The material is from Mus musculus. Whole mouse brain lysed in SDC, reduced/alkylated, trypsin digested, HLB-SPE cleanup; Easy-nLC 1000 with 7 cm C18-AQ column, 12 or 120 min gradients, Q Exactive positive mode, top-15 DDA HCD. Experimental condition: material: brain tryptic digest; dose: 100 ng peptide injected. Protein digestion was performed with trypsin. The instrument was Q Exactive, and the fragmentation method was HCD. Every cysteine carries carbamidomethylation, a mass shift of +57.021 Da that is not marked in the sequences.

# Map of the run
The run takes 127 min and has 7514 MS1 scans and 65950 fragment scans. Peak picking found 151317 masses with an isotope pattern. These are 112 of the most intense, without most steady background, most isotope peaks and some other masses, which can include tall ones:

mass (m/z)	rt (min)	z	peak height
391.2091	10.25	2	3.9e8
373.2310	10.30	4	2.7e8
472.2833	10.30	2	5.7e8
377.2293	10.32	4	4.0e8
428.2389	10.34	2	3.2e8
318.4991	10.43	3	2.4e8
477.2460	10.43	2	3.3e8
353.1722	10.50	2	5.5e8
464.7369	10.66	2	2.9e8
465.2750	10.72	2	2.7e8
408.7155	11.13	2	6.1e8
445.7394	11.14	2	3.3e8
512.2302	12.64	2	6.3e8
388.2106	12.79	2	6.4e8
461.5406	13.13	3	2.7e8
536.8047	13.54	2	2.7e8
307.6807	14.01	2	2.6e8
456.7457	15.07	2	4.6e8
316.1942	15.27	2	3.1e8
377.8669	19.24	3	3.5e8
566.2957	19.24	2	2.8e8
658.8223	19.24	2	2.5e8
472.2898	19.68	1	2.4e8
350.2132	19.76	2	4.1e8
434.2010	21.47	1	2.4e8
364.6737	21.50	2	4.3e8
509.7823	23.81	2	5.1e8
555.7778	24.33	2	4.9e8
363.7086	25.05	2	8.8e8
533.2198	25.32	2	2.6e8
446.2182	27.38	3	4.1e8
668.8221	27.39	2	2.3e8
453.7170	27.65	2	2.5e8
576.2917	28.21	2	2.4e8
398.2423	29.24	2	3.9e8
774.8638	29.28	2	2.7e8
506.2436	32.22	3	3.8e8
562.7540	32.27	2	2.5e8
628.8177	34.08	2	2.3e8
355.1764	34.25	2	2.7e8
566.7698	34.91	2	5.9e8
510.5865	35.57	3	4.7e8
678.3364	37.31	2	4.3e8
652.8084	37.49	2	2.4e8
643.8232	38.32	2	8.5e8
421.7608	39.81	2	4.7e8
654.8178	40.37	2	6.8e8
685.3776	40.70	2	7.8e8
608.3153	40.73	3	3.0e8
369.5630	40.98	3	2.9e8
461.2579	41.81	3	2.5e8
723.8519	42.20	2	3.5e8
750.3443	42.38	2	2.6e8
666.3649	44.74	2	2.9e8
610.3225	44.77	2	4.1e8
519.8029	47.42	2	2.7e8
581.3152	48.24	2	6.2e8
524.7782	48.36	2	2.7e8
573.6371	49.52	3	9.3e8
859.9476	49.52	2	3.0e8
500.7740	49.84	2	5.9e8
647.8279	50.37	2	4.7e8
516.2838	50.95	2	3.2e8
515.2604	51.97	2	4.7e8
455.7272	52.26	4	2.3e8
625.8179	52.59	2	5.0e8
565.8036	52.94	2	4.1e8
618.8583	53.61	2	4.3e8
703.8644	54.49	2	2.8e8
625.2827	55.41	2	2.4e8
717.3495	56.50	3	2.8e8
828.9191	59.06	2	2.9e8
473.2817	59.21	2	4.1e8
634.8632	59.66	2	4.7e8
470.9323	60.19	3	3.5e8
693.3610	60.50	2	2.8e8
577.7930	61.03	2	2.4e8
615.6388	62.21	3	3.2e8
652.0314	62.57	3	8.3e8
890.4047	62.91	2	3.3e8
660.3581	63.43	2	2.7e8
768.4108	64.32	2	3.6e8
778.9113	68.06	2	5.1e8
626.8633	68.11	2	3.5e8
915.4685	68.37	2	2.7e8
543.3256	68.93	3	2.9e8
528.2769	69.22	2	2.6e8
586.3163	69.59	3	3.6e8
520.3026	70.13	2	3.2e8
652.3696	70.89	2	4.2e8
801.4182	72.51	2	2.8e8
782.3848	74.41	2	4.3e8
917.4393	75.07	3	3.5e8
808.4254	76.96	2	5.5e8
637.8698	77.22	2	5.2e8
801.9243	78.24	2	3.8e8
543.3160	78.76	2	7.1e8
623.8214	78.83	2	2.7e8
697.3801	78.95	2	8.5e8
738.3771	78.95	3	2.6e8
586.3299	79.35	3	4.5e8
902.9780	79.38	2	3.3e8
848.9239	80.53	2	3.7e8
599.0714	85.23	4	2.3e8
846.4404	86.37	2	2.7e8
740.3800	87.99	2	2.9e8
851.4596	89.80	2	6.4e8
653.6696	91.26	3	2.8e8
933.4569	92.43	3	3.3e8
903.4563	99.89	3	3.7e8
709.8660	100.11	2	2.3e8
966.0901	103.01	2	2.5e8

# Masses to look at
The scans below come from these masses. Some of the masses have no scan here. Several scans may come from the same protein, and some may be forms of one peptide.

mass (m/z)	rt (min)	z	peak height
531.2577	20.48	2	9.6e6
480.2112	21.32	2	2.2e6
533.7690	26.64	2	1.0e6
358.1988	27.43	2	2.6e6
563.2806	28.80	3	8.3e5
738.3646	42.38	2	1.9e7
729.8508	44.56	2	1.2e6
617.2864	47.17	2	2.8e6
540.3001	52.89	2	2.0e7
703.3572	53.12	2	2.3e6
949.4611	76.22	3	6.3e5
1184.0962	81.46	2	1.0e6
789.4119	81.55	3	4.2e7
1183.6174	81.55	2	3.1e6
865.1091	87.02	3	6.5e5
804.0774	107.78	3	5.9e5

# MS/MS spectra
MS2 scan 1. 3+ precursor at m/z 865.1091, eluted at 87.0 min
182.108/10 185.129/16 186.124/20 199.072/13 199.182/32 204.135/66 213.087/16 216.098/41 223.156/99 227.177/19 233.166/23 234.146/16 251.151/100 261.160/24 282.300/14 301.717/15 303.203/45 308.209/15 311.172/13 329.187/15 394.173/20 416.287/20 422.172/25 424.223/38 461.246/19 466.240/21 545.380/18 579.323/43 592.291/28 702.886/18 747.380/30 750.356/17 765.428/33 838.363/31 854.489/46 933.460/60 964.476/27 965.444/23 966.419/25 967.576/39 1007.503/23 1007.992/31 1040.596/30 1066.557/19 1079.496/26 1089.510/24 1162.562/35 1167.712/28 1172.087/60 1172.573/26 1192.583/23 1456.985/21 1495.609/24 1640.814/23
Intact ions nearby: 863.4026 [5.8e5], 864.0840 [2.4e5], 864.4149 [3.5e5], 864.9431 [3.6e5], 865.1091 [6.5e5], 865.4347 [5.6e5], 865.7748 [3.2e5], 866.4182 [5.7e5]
Ranked matches: no peptide assigned

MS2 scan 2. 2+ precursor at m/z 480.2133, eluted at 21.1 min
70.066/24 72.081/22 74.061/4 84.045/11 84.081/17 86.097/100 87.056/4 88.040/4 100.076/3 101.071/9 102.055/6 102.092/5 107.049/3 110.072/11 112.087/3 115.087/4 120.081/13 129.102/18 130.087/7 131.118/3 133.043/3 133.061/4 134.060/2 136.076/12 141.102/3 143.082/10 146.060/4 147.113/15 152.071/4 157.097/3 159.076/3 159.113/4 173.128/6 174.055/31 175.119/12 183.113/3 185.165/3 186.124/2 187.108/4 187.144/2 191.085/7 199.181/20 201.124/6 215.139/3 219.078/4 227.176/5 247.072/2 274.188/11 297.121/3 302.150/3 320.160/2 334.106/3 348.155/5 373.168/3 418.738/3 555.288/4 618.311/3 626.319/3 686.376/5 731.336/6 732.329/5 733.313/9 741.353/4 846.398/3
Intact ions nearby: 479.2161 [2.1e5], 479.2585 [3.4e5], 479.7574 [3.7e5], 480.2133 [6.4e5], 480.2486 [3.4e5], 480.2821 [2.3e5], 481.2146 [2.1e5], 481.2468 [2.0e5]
Ranked matches:
- SMDAPEGPR, probability 90%
From: Brevican core protein (Bcan, Q61361)
Peak identities: {"Imm-P": 70.066, "y1": 175.119, "Imm-E-H2O": 84.045, "a2": 191.085, "Imm-E": 102.055, "y5": 555.288, "y7": 741.353, "b2": 219.078, "Imm-D": 88.040, "Imm-R-NH3": 112.087, "b3": 334.106, "y6": 626.319}

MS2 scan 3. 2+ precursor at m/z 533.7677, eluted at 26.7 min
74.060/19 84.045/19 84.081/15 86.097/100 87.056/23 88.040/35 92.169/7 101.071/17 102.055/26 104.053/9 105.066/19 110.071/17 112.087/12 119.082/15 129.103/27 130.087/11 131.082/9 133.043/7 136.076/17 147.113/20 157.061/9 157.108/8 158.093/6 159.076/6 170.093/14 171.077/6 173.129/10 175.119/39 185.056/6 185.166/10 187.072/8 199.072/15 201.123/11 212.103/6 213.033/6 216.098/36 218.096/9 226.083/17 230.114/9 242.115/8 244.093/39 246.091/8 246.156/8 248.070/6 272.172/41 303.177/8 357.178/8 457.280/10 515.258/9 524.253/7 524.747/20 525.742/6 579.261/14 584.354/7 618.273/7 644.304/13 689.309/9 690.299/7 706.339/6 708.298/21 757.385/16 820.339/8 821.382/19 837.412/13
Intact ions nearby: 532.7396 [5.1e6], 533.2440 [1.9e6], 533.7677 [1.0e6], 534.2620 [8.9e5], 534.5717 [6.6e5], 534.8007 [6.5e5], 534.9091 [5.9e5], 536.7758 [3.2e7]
Ranked matches:
- TQDALYEAR, probability 60%
From: Voltage-dependent N-type calcium channel subunit alpha-1B (Cacna1b, O55017), if the peptide is right
Peak identities: {"Imm-L/I": 86.097, "y1": 175.119, "Imm-D": 88.040, "Imm-E": 102.055, "a1": 74.060, "Imm-E-H2O": 84.045, "Imm-Y": 136.076, "Imm-Q": 101.071, "y7": 837.412, "Imm-R-NH3": 112.087, "b2": 230.114, "y1-H2O": 157.108, "y2": 246.156, "y1-NH3": 158.093, "b2-H2O": 212.103}

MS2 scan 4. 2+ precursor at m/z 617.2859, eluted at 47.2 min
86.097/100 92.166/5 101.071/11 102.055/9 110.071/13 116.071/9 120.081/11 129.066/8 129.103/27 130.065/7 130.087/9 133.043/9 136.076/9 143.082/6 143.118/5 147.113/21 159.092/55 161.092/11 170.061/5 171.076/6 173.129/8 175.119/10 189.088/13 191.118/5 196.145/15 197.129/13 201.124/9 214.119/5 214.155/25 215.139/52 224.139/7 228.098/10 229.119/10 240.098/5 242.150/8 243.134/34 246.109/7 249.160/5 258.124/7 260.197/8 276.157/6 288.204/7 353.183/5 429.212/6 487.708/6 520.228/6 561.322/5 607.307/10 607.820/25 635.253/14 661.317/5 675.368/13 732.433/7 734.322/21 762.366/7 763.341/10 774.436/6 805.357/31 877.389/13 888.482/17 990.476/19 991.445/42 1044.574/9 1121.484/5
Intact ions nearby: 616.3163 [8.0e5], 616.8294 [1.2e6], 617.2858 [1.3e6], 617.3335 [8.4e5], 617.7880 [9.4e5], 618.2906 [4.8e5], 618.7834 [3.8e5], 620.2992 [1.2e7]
Ranked matches:
- LEWAVDDEEK, probability 99%
From: PH and SEC7 domain-containing protein 3 (Psd3, Q2PFD7)
Peak identities: {"Imm-L/I": 86.097, "Imm-W": 159.092, "a2": 215.139, "y8": 991.445, "b2": 243.134, "y7": 805.357, "y1-H2O": 129.103, "y6": 734.322, "y1": 147.113, "y5": 635.253, "y1-NH3": 130.087, "Imm-E": 102.055, "int. WA": 258.124, "y4": 520.228, "b3": 429.212, "y2": 276.157, "y8-NH3²⁺": 487.708}
Probably co-isolated: STGVNVNVSDLK [z=2] - b2 189.088, b3 246.109, y2 260.197, y5 561.322, y6 675.368, y7 774.436, y8 888.482, y10 1044.574

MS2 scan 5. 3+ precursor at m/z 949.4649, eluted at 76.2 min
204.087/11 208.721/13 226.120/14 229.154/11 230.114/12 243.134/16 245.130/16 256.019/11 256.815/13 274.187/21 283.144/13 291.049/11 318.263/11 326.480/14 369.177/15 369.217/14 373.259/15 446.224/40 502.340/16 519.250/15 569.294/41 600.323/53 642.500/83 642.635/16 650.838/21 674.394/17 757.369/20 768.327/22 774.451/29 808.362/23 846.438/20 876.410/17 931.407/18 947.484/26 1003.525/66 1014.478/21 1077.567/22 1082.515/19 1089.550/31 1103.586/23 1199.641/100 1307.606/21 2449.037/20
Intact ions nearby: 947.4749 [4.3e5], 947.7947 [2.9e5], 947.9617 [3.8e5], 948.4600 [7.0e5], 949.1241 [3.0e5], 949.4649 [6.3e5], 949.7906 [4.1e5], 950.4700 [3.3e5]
Ranked matches:
- LAGEDSALGAELCEETPVNDNSSIVVR selected as M+1, probability 90%
From: Kinesin heavy chain isoform 5A (Kif5a, P33175)
Peak identities: {"y11": 1199.641, "y9": 1003.525, "y11²⁺": 600.323, "y7": 774.451, "b11": 1014.478, "y2": 274.187, "y12²⁺": 650.838, "b8": 757.369, "y3": 373.259}

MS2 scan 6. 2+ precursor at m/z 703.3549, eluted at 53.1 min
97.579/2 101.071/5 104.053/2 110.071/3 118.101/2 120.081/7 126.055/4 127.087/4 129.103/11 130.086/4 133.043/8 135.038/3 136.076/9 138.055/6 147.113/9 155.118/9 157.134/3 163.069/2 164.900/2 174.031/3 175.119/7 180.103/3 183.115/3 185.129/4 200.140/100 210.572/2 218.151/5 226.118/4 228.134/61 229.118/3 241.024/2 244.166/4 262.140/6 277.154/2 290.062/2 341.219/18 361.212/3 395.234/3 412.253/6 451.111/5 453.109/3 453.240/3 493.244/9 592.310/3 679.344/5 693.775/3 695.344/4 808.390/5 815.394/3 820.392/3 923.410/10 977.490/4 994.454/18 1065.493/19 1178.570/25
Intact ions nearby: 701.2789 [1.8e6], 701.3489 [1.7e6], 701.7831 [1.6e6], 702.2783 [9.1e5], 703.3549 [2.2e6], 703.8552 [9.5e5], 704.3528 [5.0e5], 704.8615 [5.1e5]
Ranked matches:
- NLIAIGFNWDDK, probability 90%
From: Pluripotency associated transcript 25 (Platr25, A0A1Y7VIZ1)
Peak identities: {"a2": 200.140, "b2": 228.134, "y10": 1178.570, "y9": 1065.493, "y8": 994.454, "b3": 341.219, "y1-H2O": 129.103, "y1": 147.113, "Imm-F": 120.081, "y2": 262.140, "b4": 412.253, "int. IA": 185.129, "y1-NH3": 130.086, "int. IA-CO": 157.134, "b4-NH3": 395.234}

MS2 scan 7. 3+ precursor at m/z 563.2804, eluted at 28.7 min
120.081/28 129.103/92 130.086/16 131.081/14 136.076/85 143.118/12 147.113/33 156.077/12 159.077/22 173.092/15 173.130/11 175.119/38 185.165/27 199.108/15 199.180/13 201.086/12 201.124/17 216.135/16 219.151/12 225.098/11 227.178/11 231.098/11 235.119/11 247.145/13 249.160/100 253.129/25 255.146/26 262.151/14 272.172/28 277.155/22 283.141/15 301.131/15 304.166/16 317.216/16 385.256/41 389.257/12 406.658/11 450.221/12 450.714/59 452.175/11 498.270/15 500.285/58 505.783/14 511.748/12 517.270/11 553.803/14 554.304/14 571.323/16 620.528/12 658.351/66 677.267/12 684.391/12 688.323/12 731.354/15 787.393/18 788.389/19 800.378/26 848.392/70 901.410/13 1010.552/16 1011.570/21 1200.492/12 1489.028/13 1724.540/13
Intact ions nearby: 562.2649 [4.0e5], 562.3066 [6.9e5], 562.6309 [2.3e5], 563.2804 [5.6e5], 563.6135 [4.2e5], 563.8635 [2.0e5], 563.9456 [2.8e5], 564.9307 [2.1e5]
Ranked matches:
- SKPEGTEATESADLPR, probability 99%
From: Voltage-dependent N-type calcium channel subunit alpha-1B (Cacna1b, O55017)
Peak identities: {"y6": 658.351, "y4": 500.285, "y3": 385.256, "y1": 175.119, "y2": 272.172, "b8": 800.378, "y2-NH3": 255.146, "y5-H2O²⁺": 277.155, "y7": 787.393, "y5": 571.323, "b2": 216.135, "b2-NH3": 199.108, "y13²⁺": 688.323}

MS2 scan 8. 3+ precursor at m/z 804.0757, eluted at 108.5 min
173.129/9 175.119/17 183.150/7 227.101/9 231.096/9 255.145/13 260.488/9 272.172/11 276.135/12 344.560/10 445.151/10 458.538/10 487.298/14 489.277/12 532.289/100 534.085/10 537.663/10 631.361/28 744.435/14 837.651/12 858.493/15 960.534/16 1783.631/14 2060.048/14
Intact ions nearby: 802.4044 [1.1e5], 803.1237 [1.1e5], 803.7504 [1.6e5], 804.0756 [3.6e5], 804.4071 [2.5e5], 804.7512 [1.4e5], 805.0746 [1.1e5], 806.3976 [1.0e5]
Ranked matches: unassigned

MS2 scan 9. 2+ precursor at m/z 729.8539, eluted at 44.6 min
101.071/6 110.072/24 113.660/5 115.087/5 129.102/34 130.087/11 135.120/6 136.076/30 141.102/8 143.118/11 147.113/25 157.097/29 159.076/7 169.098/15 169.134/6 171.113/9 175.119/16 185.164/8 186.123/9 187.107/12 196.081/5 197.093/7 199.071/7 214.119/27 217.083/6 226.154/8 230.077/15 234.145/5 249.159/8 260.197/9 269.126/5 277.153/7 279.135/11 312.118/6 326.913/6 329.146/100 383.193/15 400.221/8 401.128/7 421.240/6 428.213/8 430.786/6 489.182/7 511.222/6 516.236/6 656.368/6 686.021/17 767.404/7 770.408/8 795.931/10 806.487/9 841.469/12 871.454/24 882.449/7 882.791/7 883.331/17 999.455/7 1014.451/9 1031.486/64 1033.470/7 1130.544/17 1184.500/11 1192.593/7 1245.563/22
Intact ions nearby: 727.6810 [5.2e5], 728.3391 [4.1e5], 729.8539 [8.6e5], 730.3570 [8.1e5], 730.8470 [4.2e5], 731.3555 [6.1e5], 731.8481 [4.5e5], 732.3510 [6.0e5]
Ranked matches:
- VNDVCTNGQ[-17.0265]DLIK, probability 55%
- VNDVCTN[-17.0265]GQDLIK, probability 15%
From: Spectrin alpha chain, non-erythrocytic 1 (Sptan1, P16546), if the peptide is right
Peak identities, taking the likeliest candidate: {"b3": 329.146, "y9": 1031.486, "y1-H2O": 129.102, "b2": 214.119, "y1": 147.113, "y8": 871.454, "y11": 1245.563, "y10": 1130.544, "int. ND": 230.077, "y1-NH3": 130.087, "y9-NH3": 1014.451, "y2": 260.197, "a2": 186.123, "a4": 400.221, "b4": 428.213, "y7": 770.408, "b2-NH3": 197.093, "b3-NH3": 312.118, "y6": 656.368, "y9²⁺": 516.236}

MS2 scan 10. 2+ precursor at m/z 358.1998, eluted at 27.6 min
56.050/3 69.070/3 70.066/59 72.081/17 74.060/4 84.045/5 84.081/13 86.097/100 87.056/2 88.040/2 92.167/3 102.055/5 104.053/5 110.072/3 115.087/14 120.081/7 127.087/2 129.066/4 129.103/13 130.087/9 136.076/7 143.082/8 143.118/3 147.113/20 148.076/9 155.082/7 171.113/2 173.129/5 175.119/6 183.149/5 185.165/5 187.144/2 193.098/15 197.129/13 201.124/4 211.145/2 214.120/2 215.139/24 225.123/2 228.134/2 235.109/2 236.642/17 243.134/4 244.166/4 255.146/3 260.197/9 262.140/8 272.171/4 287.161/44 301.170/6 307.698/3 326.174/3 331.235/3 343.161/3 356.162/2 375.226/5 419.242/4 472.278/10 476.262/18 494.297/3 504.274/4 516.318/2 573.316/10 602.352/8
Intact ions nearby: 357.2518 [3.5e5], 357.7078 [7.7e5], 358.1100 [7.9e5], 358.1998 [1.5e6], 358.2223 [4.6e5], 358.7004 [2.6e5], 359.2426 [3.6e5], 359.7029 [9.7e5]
Ranked matches:
- AAPGFPR, probability 95%
From: Brevican core protein (Bcan, Q61361)
Peak identities: {"Imm-P": 70.066, "y5²⁺": 287.161, "y4": 476.262, "a2": 115.087, "y5": 573.316, "b2": 143.082, "Imm-F": 120.081, "y1": 175.119, "y2": 272.171, "y3": 419.242, "y2-NH3": 255.146}

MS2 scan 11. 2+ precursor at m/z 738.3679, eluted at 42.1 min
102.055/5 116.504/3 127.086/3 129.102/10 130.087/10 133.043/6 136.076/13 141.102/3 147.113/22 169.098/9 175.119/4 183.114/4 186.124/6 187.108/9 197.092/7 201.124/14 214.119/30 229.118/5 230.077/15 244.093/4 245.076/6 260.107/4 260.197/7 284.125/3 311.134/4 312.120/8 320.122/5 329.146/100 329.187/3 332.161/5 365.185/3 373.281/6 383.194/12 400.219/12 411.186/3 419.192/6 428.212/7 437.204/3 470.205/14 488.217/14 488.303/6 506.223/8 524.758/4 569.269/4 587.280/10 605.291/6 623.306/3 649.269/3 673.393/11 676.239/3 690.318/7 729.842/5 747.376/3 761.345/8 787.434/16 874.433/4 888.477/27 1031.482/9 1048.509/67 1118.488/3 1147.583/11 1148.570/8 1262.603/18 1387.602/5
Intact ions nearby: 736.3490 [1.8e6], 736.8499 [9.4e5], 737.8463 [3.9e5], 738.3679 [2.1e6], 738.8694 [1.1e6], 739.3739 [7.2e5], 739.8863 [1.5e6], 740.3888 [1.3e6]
Ranked matches:
- VNDVCTNGQDLIK, probability 99%
From: Spectrin alpha chain, non-erythrocytic 1 (Sptan1, P16546)
Peak identities: {"b3": 329.146, "y9": 1048.509, "b2": 214.119, "y8": 888.477, "y1": 147.113, "y11": 1262.603, "y7": 787.434, "int. ND": 230.077, "int. DL-CO": 201.124, "a4": 400.219, "y6": 673.393, "y10": 1147.583, "y1-H2O": 129.102, "y1-NH3": 130.087, "y9-NH3": 1031.482, "b3-NH3": 312.120, "b2-NH3": 197.092, "y2": 260.197, "b4": 428.212, "y4": 488.303, "y3": 373.281, "a2": 186.124, "Imm-C(cam)": 133.043, "prec-NH3²⁺": 729.842, "int. DL": 229.118, "b3-H2O": 311.134, "int. QD": 244.093, "y9²⁺": 524.758, "int. VC": 260.107, "b4-NH3": 411.186}

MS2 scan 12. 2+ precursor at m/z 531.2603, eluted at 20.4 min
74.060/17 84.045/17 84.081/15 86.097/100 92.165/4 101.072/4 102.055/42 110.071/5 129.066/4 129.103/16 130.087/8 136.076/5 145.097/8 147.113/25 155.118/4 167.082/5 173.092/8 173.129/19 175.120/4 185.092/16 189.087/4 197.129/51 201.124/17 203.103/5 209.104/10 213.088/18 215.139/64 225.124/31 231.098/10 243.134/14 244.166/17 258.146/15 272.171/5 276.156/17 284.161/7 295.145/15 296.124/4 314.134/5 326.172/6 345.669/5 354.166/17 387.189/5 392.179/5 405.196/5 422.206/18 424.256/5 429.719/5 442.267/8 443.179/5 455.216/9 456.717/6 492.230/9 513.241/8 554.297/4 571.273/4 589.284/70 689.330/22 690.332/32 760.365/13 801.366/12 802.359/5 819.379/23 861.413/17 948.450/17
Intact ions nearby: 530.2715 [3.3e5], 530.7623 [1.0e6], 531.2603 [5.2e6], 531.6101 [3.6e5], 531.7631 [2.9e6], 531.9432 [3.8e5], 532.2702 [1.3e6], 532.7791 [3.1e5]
Ranked matches:
- ELETPSEEK, probability 99%
From: Brevican core protein (Bcan, Q61361)
Peak identities: {"Imm-L/I": 86.097, "y5": 589.284, "a2": 215.139, "a1": 102.055, "y6": 690.332, "b2-H2O": 225.124, "y1": 147.113, "y7": 819.379, "int. ET-H2O": 213.088, "y2": 276.156, "b3-H2O": 354.166, "Imm-T": 74.060, "Imm-E-H2O": 84.045, "y1-H2O": 129.103, "int. PS": 185.092, "Imm-K-NH3": 84.081, "y2-H2O": 258.146, "y5²⁺": 295.145, "b2": 243.134, "y7-H2O": 801.366, "int. ET": 231.098, "b4-H2O": 455.216, "y4": 492.230, "y1-NH3": 130.087, "int. PSE": 314.134, "y3-H2O": 387.189, "int. PSEE": 443.179, "y6²⁺": 345.669, "int. ET-CO": 203.103, "y3": 405.196, "int. PS-H2O": 167.082, "y5-H2O": 571.273, "int. PSE-H2O": 296.124}
Probably co-isolated: LSTASCPTPK [z=2] - b2 201.124, y2 244.166, y4 442.267, y6 689.330, y7 760.365, y8 861.413, y9 948.450

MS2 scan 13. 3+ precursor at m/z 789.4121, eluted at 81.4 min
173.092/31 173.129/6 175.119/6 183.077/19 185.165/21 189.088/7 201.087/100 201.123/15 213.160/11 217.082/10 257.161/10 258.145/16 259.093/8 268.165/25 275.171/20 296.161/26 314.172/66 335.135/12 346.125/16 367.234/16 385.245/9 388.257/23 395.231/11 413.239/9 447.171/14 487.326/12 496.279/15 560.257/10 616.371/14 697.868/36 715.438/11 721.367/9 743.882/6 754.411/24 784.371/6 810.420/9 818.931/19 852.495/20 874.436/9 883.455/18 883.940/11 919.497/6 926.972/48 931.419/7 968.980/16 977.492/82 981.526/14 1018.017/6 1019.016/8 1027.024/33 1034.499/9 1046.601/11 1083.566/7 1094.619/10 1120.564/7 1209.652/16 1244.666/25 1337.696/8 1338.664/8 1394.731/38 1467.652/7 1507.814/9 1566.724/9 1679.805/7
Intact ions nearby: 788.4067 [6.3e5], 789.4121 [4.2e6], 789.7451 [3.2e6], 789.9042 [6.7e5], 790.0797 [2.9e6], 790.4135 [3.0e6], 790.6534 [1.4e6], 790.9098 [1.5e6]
Ranked matches:
- EAIVTSEELGQDLEHVEVLQK, probability 99%
From: Spectrin alpha chain, non-erythrocytic 1 (Sptan1, P16546)
Peak identities: {"b2": 201.087, "y17²⁺": 977.492, "b3": 314.172, "y16²⁺": 926.972, "y12": 1394.731, "y12²⁺": 697.868, "y18²⁺": 1027.024, "a2": 173.092, "b3-H2O": 296.161, "y13²⁺": 754.411, "y3": 388.257, "int. IV-CO": 185.165, "y7": 852.495, "y2": 275.171, "y14²⁺": 818.931, "b2-H2O": 183.077, "y15²⁺": 883.455, "y10": 1209.652, "y2-NH3": 258.145, "y17-NH3²⁺": 968.980, "int. SEE": 346.125, "int. VT": 201.123, "b5-H2O": 496.279, "y5": 616.371, "int. TSEE": 447.171, "y4": 487.326, "y6": 715.438, "b4-H2O": 395.231, "int. IV": 213.160, "int. SE": 217.082, "y9": 1094.619, "y2-H2O": 257.161, "y13": 1507.814, "a4": 385.245, "y14-NH3²⁺": 810.420, "b4": 413.239, "int. EE": 259.093, "y11": 1337.696, "y19²⁺": 1083.566, "int. TS": 189.088, "int. VT-CO": 173.129, "y18-H2O²⁺": 1018.017}

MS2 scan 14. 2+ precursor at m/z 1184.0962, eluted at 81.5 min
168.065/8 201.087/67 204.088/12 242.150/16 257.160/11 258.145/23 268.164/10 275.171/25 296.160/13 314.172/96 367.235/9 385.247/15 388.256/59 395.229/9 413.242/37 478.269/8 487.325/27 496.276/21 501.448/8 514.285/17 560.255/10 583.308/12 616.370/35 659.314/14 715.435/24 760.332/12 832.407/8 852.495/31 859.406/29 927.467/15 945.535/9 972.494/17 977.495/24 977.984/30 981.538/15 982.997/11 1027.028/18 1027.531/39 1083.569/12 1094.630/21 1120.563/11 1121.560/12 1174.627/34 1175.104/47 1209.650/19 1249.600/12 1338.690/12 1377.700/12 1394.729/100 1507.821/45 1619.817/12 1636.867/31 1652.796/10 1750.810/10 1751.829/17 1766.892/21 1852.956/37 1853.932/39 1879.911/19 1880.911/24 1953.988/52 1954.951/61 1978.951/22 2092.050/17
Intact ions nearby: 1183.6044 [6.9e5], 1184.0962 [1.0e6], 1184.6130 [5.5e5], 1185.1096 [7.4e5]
Ranked matches:
- EAIVTSEELGQDLEHVEVLQK selected as M+1, probability 90%
From: Spectrin alpha chain, non-erythrocytic 1 (Sptan1, P16546)
Peak identities: {"y12": 1394.729, "b3": 314.172, "b2": 201.087, "y3": 388.256, "y17": 1953.988, "prec-NH3²⁺": 1175.104, "y13": 1507.821, "y18²⁺ isotope": 1027.531, "b4": 413.242, "y5": 616.370, "y14": 1636.867, "y7": 852.495, "b8": 859.406, "y4": 487.325, "y2": 275.171, "b17 isotope": 1880.911, "y6": 715.435, "y17²⁺": 977.495, "y2-NH3": 258.145, "b18": 1978.951, "y9": 1094.630, "b5-H2O": 496.276, "y10": 1209.650, "b17": 1879.911, "y18²⁺": 1027.028, "b5": 514.285, "b19": 2092.050, "b9": 972.494, "int. LQ": 242.150, "y8": 981.538, "a4": 385.247, "b3-H2O": 296.160, "b6-H2O": 583.308, "y19²⁺": 1083.569, "y12-NH3": 1377.700, "y14-NH3": 1619.817, "y2-H2O": 257.160, "b4-H2O": 395.229}

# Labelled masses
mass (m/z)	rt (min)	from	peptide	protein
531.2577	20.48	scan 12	ELETPSEEK	Bcan
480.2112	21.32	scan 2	SMDAPEGPR	Bcan
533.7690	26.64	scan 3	TQDALYEAR (uncertain)	Cacna1b, if the peptide is right
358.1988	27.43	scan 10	AAPGFPR	Bcan
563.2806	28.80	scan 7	SKPEGTEATESADLPR	Cacna1b
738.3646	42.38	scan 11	VNDVCTNGQDLIK	Sptan1
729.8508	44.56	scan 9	VNDVCTNGQ[-17.0265]DLIK (uncertain)	Sptan1, if the peptide is right
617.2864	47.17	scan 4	LEWAVDDEEK	Psd3
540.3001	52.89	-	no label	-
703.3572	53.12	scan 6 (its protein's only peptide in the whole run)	NLIAIGFNWDDK	Platr25 (rests on one peptide)
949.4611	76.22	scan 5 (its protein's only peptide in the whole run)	LAGEDSALGAELCEETPVNDNSSIVVR selected as M+1	Kif5a (rests on one peptide)
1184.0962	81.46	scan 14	EAIVTSEELGQDLEHVEVLQK selected as M+1	Sptan1
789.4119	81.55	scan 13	EAIVTSEELGQDLEHVEVLQK	Sptan1
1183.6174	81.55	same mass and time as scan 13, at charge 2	EAIVTSEELGQDLEHVEVLQK	Sptan1
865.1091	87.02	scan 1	no label	-
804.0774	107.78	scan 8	no label	-

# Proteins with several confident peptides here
- Scans 2, 10 and 12: 3 peptides of Brevican core protein (Bcan, Q61361). These scans cover residues 69-75, 582-590 and 858-866 of its 883 residues.
- Scans 11, 13 and 14: 2 peptides of Spectrin alpha chain, non-erythrocytic 1 (Sptan1, P16546). These scans cover residues 169-189 and 1926-1938 of its 2472 residues. Scan 9 may belong here too.